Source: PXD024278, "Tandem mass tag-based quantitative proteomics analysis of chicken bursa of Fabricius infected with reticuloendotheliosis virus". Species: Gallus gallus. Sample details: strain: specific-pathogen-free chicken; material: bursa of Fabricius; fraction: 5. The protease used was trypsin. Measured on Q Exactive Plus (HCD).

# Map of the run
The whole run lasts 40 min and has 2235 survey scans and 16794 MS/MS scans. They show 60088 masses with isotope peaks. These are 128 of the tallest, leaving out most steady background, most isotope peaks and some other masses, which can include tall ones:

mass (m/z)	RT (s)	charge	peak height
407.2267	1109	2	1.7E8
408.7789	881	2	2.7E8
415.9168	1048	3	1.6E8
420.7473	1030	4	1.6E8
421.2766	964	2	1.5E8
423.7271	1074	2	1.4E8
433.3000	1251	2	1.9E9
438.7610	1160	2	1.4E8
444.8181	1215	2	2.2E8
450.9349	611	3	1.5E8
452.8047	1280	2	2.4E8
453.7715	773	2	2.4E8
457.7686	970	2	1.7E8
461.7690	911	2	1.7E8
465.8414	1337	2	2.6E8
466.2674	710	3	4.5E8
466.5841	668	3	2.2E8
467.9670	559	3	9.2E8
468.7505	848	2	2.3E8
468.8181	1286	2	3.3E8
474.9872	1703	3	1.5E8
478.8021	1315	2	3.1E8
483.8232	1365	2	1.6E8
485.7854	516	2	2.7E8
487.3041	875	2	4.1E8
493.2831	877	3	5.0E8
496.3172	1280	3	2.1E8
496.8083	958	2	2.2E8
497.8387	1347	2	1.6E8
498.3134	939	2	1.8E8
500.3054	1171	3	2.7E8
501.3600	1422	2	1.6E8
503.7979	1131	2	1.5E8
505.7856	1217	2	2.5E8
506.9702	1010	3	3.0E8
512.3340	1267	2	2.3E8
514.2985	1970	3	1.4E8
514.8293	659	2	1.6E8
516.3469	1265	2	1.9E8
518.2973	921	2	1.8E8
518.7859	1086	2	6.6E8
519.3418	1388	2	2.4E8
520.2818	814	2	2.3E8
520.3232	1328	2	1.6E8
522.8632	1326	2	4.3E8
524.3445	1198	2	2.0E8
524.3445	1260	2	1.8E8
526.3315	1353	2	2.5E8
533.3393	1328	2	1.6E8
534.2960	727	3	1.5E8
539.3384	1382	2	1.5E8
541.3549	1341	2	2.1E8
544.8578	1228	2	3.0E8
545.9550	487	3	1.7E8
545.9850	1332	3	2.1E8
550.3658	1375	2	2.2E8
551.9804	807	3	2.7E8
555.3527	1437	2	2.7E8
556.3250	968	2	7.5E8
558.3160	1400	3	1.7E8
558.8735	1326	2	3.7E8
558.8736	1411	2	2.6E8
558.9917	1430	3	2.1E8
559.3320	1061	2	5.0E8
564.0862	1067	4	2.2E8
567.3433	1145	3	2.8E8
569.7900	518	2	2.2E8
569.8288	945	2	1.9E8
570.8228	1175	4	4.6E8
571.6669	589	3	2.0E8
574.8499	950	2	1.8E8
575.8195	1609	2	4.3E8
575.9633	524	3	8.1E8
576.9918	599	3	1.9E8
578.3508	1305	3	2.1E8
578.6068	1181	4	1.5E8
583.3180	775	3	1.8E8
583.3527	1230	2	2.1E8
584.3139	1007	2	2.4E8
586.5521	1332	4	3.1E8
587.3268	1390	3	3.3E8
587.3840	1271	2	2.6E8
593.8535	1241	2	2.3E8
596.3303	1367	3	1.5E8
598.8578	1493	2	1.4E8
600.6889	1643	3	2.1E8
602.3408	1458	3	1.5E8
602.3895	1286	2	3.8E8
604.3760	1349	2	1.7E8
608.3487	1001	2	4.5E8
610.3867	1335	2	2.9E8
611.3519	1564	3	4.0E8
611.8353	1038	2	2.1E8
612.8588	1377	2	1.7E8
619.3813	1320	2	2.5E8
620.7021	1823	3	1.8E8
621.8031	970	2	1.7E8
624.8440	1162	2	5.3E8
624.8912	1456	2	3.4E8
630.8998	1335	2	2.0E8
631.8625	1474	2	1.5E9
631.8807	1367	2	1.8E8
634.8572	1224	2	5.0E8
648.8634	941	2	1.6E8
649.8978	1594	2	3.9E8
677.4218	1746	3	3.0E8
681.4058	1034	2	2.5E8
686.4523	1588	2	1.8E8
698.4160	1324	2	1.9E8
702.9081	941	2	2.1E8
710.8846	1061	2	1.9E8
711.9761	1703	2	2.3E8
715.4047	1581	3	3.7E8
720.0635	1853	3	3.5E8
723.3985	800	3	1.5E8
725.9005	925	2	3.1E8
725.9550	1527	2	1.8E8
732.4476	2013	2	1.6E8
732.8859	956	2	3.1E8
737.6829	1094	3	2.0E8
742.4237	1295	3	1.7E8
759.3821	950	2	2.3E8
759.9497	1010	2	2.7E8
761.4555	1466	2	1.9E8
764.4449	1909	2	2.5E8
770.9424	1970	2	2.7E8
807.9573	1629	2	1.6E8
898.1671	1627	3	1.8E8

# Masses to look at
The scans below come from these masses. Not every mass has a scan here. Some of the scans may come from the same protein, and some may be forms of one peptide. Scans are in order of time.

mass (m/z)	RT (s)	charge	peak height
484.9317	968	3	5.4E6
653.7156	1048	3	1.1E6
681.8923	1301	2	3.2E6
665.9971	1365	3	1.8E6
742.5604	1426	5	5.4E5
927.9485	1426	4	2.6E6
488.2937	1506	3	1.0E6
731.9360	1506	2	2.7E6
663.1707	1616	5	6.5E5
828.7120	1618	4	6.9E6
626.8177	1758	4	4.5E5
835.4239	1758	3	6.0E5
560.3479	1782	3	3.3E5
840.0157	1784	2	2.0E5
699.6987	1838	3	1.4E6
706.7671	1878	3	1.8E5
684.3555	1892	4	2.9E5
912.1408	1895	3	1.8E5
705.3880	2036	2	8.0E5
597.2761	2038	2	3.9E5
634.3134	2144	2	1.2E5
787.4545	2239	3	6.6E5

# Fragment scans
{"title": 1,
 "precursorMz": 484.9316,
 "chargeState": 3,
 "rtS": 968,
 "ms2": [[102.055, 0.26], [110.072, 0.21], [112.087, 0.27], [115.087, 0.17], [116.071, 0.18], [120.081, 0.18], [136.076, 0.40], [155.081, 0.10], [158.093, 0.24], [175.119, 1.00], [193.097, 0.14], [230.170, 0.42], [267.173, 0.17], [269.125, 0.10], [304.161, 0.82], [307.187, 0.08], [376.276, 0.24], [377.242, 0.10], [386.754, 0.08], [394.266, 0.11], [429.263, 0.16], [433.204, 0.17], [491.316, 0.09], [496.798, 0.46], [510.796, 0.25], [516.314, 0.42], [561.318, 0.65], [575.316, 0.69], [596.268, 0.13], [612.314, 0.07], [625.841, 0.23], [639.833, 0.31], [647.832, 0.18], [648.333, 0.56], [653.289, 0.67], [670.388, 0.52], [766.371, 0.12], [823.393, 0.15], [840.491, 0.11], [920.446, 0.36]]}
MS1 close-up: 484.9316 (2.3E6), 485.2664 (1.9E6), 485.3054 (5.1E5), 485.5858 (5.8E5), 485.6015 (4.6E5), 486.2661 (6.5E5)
Possible sequences:
- (+229.16)-FRPGLGYEER [almost certain, 99%]
Protein: Prostaglandin F2 receptor inhibitor (PTGFRN, A0A8V0Y5N6)
Peak identities:
immonium E 102.06
immonium R-NH3 112.09
immonium F 120.08
immonium Y 136.08
internal-PG 155.08
y1-NH3 158.09
y1 175.12
tag ion 230.17
b2 2+ 267.17
y2 304.16
b3-NH3 2+ 307.19
b1 377.24
b6 2+ 429.26
y3 433.20
b7 2+ 510.80
b2-NH3 516.31
b8 2+ 575.32
y4 596.27
b9 2+ 639.83
y5 653.29
b4-NH3 670.39
y6 766.37
y7 823.39
b6-NH3 840.49
y8 920.45

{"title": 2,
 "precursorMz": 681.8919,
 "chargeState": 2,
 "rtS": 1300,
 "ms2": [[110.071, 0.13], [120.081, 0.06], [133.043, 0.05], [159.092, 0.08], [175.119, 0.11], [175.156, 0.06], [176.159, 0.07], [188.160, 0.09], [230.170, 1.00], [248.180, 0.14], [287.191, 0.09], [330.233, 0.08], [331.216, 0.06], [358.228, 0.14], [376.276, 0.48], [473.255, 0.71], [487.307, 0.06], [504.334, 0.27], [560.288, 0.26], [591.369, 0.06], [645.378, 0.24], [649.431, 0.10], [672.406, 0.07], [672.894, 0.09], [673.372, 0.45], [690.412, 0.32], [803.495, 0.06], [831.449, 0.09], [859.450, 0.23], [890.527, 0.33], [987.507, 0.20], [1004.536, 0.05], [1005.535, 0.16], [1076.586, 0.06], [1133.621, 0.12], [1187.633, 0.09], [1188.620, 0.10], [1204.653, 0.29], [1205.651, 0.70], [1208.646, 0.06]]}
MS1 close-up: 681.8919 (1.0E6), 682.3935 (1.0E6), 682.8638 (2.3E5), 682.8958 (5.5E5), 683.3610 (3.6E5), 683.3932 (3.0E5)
Possible sequences:
- (+229.16)-GADSLWQK(+229.16) [almost certain, 99%]
Protein: Prostaglandin F2 receptor inhibitor (PTGFRN, A0A8V0Y5N6)
Peak identities:
immonium W 159.09
tag ion 230.17
b1 287.19
a2 330.23
b2 358.23
y1 376.28
b3 473.26
y2-NH3 487.31
y2 504.33
b4 560.29
a5 645.38
y3-H2O 672.41
b5 673.37
y3 690.41
y4 803.50
b6 859.45
y5 890.53
b7 987.51
y7 1076.59

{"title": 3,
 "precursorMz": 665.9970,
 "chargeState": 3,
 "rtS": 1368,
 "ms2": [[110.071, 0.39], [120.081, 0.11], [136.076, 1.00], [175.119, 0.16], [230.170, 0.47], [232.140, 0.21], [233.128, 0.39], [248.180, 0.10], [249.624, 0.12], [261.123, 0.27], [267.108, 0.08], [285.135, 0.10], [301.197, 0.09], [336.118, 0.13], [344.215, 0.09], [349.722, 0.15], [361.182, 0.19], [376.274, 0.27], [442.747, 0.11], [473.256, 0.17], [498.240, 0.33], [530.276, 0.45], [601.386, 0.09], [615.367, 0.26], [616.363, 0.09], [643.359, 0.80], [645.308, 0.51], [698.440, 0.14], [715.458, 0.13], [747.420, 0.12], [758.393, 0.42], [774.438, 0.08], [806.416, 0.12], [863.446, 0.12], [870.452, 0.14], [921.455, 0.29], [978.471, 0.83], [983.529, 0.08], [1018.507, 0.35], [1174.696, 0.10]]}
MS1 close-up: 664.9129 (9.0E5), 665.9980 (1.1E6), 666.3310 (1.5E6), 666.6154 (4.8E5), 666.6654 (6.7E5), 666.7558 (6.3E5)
Possible sequences:
- (+229.16)-NEGLYGDPYLFHEGR [almost certain, 99%]
Protein: KIAA1217 (KIAA1217, A0A8V0XQ45)
Peak identities:
immonium H 110.07
immonium F 120.08
immonium Y 136.08
y1 175.12
tag ion 230.17
y2 232.14
internal-PY-CO 233.13
y4 2+ 249.62
internal-PY 261.12
internal-HE 267.11
internal-FH 285.14
internal-YGD 336.12
b1 344.22
y3 361.18
b2 473.26
y4 498.24
b3 530.28
a4 615.37
b4 643.36
y5 645.31
y6 758.39
b5 806.42
b6 863.45
y7 921.46
b7 978.47
y8 1018.51

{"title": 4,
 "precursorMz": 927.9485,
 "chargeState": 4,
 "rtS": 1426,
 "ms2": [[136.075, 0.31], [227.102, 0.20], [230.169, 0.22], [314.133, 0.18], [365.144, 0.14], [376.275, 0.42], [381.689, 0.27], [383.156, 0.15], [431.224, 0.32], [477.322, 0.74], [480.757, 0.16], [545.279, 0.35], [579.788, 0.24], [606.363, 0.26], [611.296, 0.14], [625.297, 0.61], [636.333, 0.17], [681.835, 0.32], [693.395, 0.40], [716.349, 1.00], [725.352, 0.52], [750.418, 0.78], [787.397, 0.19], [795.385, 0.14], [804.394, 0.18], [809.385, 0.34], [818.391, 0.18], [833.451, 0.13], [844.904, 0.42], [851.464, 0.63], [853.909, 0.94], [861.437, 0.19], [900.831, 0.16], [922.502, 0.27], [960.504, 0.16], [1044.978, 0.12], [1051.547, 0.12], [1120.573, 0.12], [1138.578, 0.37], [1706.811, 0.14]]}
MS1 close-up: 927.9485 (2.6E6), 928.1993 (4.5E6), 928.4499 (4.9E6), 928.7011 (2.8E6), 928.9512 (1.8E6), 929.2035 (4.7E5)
Possible sequences:
- (+229.16)-EHEHVVEC(+57.02)ISWAPESSYSTISEATGSETK(+229.16) [almost certain, 99%]
Protein: Lissencephaly-1 homolog (PAFAH1B1, Q9PTR5)
Peak identities:
immonium Y 136.08
internal-PE 227.10
tag ion 230.17
internal-PES 314.13
y1 376.28
b4 2+ 381.69
b5 2+ 431.22
y2 477.32
b6 2+ 480.76
b7 2+ 545.28
y3 606.36
b8 2+ 625.30
b9 2+ 681.84
y4 693.40
b10-H2O 2+ 716.35
b10 2+ 725.35
y5 750.42
b11-H2O 2+ 809.39
b11 2+ 818.39
y6-H2O 833.45
b12-H2O 2+ 844.90
y6 851.46
b12 2+ 853.91
b5 861.44
y7 922.50
b6 960.50
b16-H2O 2+ 1044.98
y8 1051.55
y9-H2O 1120.57
y9 1138.58
b12 1706.81

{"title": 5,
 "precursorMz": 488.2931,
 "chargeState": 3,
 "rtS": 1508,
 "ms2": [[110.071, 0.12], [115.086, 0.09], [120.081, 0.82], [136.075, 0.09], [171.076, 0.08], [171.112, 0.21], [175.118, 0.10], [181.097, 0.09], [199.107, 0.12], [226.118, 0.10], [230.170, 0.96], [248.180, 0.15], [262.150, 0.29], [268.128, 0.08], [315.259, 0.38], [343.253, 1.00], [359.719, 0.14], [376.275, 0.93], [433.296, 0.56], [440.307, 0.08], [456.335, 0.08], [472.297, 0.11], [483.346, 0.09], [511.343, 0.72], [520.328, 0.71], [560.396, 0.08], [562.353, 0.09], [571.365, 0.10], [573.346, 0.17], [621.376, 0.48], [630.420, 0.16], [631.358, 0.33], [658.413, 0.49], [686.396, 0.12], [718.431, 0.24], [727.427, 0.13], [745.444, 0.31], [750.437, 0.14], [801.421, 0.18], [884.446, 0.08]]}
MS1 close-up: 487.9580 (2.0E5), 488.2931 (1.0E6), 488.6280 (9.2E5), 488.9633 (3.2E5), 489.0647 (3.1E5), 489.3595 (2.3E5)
Possible sequences:
- (+229.16)-IPAFSPTSGK(+229.16) [almost certain, 99%]
Protein: KIAA1217 (KIAA1217, A0A8V0XQ45)
Peak identities:
immonium F 120.08
internal-PT-CO 171.11
internal-PT-H2O 181.10
internal-PT 199.11
tag ion 230.17
a1 315.26
b1 343.25
y5 2+ 359.72
y1 376.28
y2 433.30
b2 440.31
a3 483.35
b3 511.34
y3 520.33
y4 621.38
a4 630.42
b4 658.41
y5 718.43
b5-H2O 727.43
b5 745.44

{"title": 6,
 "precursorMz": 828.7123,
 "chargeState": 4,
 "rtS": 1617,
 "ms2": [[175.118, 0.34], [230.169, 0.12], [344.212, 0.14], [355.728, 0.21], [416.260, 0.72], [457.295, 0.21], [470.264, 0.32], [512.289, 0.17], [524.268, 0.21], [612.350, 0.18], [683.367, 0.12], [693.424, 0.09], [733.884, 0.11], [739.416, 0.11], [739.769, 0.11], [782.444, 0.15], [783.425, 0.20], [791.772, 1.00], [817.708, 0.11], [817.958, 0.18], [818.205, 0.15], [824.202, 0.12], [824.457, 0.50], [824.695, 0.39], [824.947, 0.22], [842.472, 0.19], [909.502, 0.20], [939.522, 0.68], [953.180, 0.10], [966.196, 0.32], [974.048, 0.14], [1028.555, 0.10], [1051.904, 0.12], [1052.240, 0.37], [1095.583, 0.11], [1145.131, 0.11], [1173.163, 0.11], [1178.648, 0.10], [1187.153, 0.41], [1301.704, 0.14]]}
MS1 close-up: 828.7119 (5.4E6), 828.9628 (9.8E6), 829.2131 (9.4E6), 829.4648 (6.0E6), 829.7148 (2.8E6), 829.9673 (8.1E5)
Possible sequences:
- (+229.16)-NLPRPSEVNETVLRPVNVEPPLTDLQR [almost certain, 99%]
Protein: Cell division cycle 5 like (CDC5L, A0A8V0XY25)
Peak identities:
y1 175.12
tag ion 230.17
b1 344.21
b4 2+ 355.73
y3 416.26
b2 457.30
y8 2+ 470.26
b7 2+ 512.29
internal-PPLTD 524.27
b14 3+ 612.35
b10 2+ 683.37
b4-NH3 693.42
b11 2+ 733.88
b12 2+ 783.43
b19 3+ 791.77
precursor-H2O 4+ 824.20
precursor-NH3 4+ 824.46
y7 842.47
b14-NH3 2+ 909.50
y8 939.52
b24 3+ 966.20
y17 2+ 974.05
y20 2+ 1145.13
b19-NH3 2+ 1178.65
b19 2+ 1187.15

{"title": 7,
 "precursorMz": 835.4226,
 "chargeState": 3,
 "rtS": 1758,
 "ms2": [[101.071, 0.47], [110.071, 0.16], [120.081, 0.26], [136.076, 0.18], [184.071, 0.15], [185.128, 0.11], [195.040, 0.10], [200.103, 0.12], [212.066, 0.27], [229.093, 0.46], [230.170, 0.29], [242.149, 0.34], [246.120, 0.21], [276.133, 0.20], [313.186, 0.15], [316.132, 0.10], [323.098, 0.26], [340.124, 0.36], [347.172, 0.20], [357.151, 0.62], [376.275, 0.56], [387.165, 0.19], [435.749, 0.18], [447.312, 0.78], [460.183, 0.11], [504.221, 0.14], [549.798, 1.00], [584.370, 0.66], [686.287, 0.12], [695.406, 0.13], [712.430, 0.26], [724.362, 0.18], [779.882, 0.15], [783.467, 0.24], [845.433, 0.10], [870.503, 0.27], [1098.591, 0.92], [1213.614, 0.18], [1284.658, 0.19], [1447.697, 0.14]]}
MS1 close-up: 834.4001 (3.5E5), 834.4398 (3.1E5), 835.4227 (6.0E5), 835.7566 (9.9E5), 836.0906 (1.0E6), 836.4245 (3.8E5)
Possible sequences:
- NNQFQALLQYADPMSAQHAK(+229.16) [almost certain, 99%]
Protein: Polypyrimidine tract-binding protein 1 (PTBP1, A0A8V1ABY0)
Peak identities:
immonium Q 101.07
immonium H 110.07
immonium F 120.08
immonium Y 136.08
internal-AL 185.13
internal-QA 200.10
b2-NH3 212.07
b2 229.09
tag ion 230.17
internal-LQ 242.15
internal-QF 276.13
internal-QAL 313.19
internal-PMS 316.13
b3-NH3 340.12
internal-FQA 347.17
b3 357.15
y1 376.28
y6 2+ 435.75
y2 447.31
b4 504.22
y8 2+ 549.80
y3 584.37
b6-NH3 686.29
y4-NH3 695.41
y4 712.43
y11 2+ 724.36
y12-NH3 2+ 779.88
y5 783.47
y6 870.50
y8 1098.59
y9 1213.61
y10 1284.66

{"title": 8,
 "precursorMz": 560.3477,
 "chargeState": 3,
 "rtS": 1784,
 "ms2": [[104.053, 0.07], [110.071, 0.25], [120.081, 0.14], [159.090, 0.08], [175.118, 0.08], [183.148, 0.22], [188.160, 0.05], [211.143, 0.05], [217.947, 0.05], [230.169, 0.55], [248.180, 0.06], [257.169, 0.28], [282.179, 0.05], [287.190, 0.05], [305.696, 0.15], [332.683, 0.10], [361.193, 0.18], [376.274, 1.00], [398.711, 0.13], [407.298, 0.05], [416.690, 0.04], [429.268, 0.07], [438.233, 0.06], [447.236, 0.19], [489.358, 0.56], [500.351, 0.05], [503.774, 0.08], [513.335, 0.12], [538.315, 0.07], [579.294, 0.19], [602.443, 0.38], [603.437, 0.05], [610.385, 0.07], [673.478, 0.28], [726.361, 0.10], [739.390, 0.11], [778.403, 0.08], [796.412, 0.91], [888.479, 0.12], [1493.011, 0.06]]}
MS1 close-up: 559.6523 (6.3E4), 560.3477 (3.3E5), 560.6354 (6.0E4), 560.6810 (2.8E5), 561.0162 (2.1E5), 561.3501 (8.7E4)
Possible sequences:
- (+229.16)-GPPGGSGGPLALLK(+229.16) [almost certain, 99%]
Protein: Mitogen-activated protein kinase (LOC100858386, A0A8V0X3D6)
Peak identities:
internal-PL-CO 183.15
internal-PL 211.14
tag ion 230.17
internal-PLA 282.18
b1 287.19
y1 376.27
y2 489.36
b4 538.32
y3 602.44
y4 673.48
b7 739.39
b8-H2O 778.40
b8 796.41

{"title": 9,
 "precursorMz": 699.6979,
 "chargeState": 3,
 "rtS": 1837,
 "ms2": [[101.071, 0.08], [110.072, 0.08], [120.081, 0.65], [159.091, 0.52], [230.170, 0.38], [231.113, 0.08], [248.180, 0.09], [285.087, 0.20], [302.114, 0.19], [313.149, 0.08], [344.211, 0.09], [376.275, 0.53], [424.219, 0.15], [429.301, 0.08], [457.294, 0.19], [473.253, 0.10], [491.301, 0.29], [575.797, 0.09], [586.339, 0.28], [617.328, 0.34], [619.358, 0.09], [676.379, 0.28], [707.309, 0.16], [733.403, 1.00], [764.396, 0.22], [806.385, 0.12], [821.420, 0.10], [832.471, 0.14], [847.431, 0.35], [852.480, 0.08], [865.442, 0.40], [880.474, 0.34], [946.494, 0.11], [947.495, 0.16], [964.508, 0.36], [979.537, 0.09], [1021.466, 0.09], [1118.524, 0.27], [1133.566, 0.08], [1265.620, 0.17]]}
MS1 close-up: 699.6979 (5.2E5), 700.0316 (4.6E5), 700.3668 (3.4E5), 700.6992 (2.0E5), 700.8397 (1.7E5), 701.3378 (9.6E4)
Possible sequences:
- (+229.16)-NIC(+57.02)FTVWDVGGQDK(+229.16) [almost certain, 99%]
Protein: ARF GTPase 4 (ARF4, A0A8V1A1Y1)
Peak identities:
immonium Q 101.07
immonium F 120.08
immonium W 159.09
tag ion 230.17
internal-WD 302.11
b1 344.21
y1 376.28
a2 429.30
b2 457.29
y2 491.30
b3 617.33
y3 619.36
y4 676.38
y5 733.40
b4 764.40
y6 832.47
b5-H2O 847.43
b5 865.44
b6-H2O 946.49
y7 947.50
b6 964.51
y8 1133.57
b8 1265.62

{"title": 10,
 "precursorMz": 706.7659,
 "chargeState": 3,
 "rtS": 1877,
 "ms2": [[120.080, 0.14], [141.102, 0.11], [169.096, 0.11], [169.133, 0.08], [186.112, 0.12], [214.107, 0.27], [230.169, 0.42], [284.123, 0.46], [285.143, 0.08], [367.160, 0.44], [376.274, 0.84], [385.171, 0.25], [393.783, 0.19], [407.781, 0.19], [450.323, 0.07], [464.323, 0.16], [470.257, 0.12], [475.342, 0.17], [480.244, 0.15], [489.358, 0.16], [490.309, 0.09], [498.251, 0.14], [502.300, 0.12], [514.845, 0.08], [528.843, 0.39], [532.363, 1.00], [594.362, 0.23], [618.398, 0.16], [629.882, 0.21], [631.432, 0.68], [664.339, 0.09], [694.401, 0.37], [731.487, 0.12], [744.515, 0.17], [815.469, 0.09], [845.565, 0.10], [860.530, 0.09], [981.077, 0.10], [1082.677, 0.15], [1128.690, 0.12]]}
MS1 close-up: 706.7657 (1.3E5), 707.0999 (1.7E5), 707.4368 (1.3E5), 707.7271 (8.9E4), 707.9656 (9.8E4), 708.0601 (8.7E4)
Possible sequences:
- (+229.16)-K(+229.16)NLIEMAELEIK(+229.16) [almost certain, 99%]
Protein: Sorting nexin (SNX5, F1P337)
Peak identities:
tag ion 230.17
y1 376.27
b3 2+ 407.78
b4 2+ 464.32
internal-NLIE 470.26
y2 489.36
b5 2+ 528.84
b6 2+ 594.36
y3 618.40
b7 2+ 629.88
b8 2+ 694.40
y4 731.49
b10 2+ 815.47
y5 860.53

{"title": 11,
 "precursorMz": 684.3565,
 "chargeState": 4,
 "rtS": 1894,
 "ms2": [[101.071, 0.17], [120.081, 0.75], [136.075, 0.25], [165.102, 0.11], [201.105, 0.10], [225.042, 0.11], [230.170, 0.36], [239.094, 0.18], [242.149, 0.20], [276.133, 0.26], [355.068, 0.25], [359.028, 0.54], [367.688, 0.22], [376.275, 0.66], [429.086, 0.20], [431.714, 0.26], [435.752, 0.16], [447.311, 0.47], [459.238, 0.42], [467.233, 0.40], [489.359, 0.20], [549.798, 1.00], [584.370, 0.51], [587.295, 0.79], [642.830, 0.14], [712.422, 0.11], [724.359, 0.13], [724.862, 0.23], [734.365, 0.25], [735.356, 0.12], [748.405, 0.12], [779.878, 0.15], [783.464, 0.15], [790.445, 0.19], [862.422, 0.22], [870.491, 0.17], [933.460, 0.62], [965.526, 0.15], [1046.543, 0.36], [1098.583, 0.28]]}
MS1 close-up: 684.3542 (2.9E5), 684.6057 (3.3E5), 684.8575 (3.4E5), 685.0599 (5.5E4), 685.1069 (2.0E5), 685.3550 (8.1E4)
Compared with scan 7, this peptide measures about 230.15 Da heavier. Recurring here: that scan's y3, y4, y5, y6, y6 2+, y8, y8 2+ and y11 2+. Shifted by that mass: scan 7's b2 to 459.24, b3 to 587.30, b4 to 734.37.
Possible sequences:
- (+229.16)-NN(+0.98)QFQALLQYADPMSAQHAK(+229.16) [about even, 60%]
- (+229.16)-N(+0.98)NQFQALLQYADPMSAQHAK(+229.16) [about even, 40%]
Positional isomers that this scan does not fully resolve.
Protein: Polypyrimidine tract-binding protein 1 (PTBP1, A0A8V1ABY0)
Peak identities (first sequence):
immonium Q 101.07
immonium F 120.08
immonium Y 136.08
tag ion 230.17
internal-LQ 242.15
internal-QF 276.13
y1 376.28
y6 2+ 435.75
y2 447.31
b2 459.24
y8 2+ 549.80
y3 584.37
b3 587.30
y10 2+ 642.83
y4 712.42
y11 2+ 724.36
y11 2+ 13C 724.86
b4 734.37
y12-NH3 2+ 779.88
y5 783.46
b5 862.42
y6 870.49
b6 933.46
b7 1046.54
y8 1098.58

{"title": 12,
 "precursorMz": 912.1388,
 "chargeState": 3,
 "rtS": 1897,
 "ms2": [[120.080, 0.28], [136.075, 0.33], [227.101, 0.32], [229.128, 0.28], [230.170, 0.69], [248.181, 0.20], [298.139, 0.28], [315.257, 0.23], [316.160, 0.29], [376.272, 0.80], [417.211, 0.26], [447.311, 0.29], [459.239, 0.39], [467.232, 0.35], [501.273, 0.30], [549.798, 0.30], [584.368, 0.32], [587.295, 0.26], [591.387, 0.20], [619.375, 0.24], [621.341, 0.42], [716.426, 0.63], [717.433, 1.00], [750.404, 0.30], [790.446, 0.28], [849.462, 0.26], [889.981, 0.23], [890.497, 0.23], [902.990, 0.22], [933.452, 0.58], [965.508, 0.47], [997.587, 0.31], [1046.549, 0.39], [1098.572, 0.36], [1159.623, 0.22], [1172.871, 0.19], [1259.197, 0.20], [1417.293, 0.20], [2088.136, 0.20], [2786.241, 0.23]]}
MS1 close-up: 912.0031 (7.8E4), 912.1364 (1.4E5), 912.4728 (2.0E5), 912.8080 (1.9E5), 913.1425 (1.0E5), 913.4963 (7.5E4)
Relative to scan 7, the neutral mass is about 230.15 Da heavier. Recurring here: scan 7's y1, y2, y3, y8 and y8 2+. Shifted by that mass: scan 7's b2 to 459.24, b3 to 587.30.
Possible sequences:
- (+229.16)-NN(+0.98)QFQALLQYADPMSAQHAK(+229.16) [more likely than not, 70%]
- (+229.16)-N(+0.98)NQFQALLQYADPMSAQHAK(+229.16) [less likely, 25%]
Positional isomers that this scan does not fully resolve.
Protein: Polypyrimidine tract-binding protein 1 (PTBP1, A0A8V1ABY0)
Peak identities (first sequence):
immonium F 120.08
immonium Y 136.08
tag ion 230.17
y1 376.27
y2 447.31
b2 459.24
y7 2+ 501.27
y8 2+ 549.80
y3 584.37
b3 587.30
b6 933.45
b7 1046.55
y8 1098.57
b8 1159.62

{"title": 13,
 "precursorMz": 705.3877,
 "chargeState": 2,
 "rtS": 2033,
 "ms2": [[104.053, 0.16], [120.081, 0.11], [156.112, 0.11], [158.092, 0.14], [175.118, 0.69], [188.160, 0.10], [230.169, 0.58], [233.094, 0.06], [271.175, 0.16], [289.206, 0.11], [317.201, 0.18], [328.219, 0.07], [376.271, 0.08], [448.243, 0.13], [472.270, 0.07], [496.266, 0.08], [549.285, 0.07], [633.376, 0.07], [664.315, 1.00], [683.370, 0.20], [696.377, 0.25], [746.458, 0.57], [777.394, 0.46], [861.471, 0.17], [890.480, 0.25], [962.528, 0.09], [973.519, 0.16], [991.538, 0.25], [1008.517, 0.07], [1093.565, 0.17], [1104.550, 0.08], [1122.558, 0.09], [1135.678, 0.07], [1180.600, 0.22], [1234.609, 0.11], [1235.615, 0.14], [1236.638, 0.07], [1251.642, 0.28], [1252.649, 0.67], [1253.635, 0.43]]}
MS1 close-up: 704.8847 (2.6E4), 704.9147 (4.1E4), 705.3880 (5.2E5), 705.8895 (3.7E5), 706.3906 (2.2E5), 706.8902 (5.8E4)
Possible sequences:
- (+229.16)-SMTDILTMLR [almost certain, 99%]
Protein: KIAA1217 (KIAA1217, A0A8V0XQ45)
Peak identities:
immonium M 104.05
y1-NH3 158.09
y1 175.12
tag ion 230.17
internal-MT 233.09
y2-NH3 271.18
a1 289.21
b1 317.20
internal-ILT 328.22
b2 448.24
b3 549.29
y5 633.38
b4 664.32
precursor-H2O 2+ 696.38
y6 746.46
b5 777.39
y7 861.47
b6 890.48
y8 962.53
b7-H2O 973.52
b7 991.54
y9 1093.57
b8-H2O 1104.55
b8 1122.56

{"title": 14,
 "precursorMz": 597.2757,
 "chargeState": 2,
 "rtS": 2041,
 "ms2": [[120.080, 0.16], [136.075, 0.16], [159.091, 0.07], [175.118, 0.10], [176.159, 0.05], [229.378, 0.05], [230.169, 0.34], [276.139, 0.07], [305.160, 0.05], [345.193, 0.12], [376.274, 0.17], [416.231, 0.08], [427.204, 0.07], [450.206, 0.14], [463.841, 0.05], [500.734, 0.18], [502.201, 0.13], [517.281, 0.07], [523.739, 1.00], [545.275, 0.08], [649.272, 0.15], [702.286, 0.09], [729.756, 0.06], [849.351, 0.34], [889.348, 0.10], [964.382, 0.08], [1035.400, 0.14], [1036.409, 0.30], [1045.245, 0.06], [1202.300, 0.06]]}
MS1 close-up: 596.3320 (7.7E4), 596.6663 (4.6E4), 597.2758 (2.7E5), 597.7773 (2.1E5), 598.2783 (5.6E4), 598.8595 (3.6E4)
Possible sequences: unknown

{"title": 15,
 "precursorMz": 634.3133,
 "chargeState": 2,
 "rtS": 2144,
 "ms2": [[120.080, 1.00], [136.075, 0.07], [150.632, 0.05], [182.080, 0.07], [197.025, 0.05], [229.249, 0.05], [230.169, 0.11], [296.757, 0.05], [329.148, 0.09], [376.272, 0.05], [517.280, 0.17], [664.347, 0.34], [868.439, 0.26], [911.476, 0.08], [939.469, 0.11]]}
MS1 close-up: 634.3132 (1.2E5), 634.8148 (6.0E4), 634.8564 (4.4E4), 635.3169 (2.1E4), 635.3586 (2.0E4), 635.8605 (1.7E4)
Possible sequences:
- (+229.16)-ATDFFGAFY [almost certain, 99%]
Protein: SEC24 homolog C, COPII coat complex component (SEC24C, E1BUD8)
Peak identities:
immonium F 120.08
immonium Y 136.08
y1 182.08
tag ion 230.17
y2 329.15
b3 517.28
b4 664.35
b6 868.44
a7 911.48
b7 939.47

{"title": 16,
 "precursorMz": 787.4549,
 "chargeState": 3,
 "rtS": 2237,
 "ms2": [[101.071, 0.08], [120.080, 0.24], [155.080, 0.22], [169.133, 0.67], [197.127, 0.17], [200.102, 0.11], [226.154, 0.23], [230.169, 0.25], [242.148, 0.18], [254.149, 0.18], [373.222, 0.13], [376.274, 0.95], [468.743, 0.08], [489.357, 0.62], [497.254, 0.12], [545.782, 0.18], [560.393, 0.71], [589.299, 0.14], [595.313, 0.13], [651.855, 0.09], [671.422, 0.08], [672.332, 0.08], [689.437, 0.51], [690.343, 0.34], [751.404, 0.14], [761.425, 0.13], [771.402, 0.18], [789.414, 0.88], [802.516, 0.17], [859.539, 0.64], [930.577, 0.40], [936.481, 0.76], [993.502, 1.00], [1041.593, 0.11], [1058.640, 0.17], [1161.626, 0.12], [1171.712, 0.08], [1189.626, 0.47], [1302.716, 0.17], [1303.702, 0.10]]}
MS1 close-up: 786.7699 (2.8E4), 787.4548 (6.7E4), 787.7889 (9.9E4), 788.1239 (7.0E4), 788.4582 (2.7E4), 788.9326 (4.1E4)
Possible sequences:
- (+229.16)-ETETVFGPVIQAGLEALK(+229.16) [almost certain, 99%]
Protein: SEC24 homolog C, COPII coat complex component (SEC24C, E1BUD8)
Peak identities:
immonium Q 101.07
immonium F 120.08
internal-GP 155.08
internal-PV-CO 169.13
internal-PV 197.13
internal-QA 200.10
tag ion 230.17
internal-IQ 242.15
internal-GPV 254.15
y1 376.27
y2 489.36
y3 560.39
b3 589.30
y4-H2O 671.42
b4-H2O 672.33
y4 689.44
b4 690.34
b5-H2O 771.40
b5 789.41
y5 802.52
y6 859.54
y7 930.58
b6 936.48
b7 993.50
y8 1058.64
a9 1161.63
y9 1171.71
b9 1189.63
b10 1302.72

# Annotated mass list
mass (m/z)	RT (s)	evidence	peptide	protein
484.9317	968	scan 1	(+229.16)-FRPGLGYEER	PTGFRN
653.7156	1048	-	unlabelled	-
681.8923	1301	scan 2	(+229.16)-GADSLWQK(+229.16)	PTGFRN
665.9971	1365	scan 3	(+229.16)-NEGLYGDPYLFHEGR	KIAA1217 (A0A8V0XQ45)
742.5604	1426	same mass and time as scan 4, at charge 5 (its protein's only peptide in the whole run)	(+229.16)-EHEHVVEC(+57.02)ISWAPESSYSTISEATGSETK(+229.16)	PAFAH1B1 (rests on one peptide)
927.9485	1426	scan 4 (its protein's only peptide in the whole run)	(+229.16)-EHEHVVEC(+57.02)ISWAPESSYSTISEATGSETK(+229.16)	PAFAH1B1 (rests on one peptide)
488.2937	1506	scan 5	(+229.16)-IPAFSPTSGK(+229.16)	KIAA1217 (A0A8V0XQ45)
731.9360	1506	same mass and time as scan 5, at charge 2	(+229.16)-IPAFSPTSGK(+229.16)	KIAA1217 (A0A8V0XQ45)
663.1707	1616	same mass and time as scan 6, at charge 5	(+229.16)-NLPRPSEVNETVLRPVNVEPPLTDLQR	CDC5L
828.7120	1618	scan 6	(+229.16)-NLPRPSEVNETVLRPVNVEPPLTDLQR	CDC5L
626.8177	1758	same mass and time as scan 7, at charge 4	NNQFQALLQYADPMSAQHAK(+229.16)	PTBP1
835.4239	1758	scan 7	NNQFQALLQYADPMSAQHAK(+229.16)	PTBP1
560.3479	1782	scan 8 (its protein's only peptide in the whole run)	(+229.16)-GPPGGSGGPLALLK(+229.16)	Mitogen-activated protein kinase (A0A8V0X3D6) (rests on one peptide)
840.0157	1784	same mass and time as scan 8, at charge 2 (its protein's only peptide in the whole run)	(+229.16)-GPPGGSGGPLALLK(+229.16)	Mitogen-activated protein kinase (A0A8V0X3D6) (rests on one peptide)
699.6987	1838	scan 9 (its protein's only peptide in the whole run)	(+229.16)-NIC(+57.02)FTVWDVGGQDK(+229.16)	ARF4 (rests on one peptide)
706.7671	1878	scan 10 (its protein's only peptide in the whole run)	(+229.16)-K(+229.16)NLIEMAELEIK(+229.16)	SNX5 (rests on one peptide)
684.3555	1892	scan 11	(+229.16)-NN(+0.98)QFQALLQYADPMSAQHAK(+229.16) (site uncertain)	PTBP1
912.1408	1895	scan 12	(+229.16)-NN(+0.98)QFQALLQYADPMSAQHAK(+229.16) (site uncertain)	PTBP1
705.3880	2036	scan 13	(+229.16)-SMTDILTMLR	KIAA1217 (A0A8V0XQ45)
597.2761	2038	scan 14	unlabelled	-
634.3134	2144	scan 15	(+229.16)-ATDFFGAFY	SEC24C
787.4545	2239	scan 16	(+229.16)-ETETVFGPVIQAGLEALK(+229.16)	SEC24C

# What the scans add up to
- Scans 1 and 2: 2 peptides of Prostaglandin F2 receptor inhibitor (PTGFRN, A0A8V0Y5N6). These scans cover residues 210-219 and 260-267 of its 886 residues.
- Scans 3, 5 and 13: 3 peptides of KIAA1217 (KIAA1217, A0A8V0XQ45). These scans cover residues 415-429, 799-808 and 1802-1811 of its 1942 residues.
- Scans 15 and 16: 2 peptides of SEC24 homolog C, COPII coat complex component (SEC24C, E1BUD8). These scans cover residues 639-656 and 788-796 of its 1119 residues.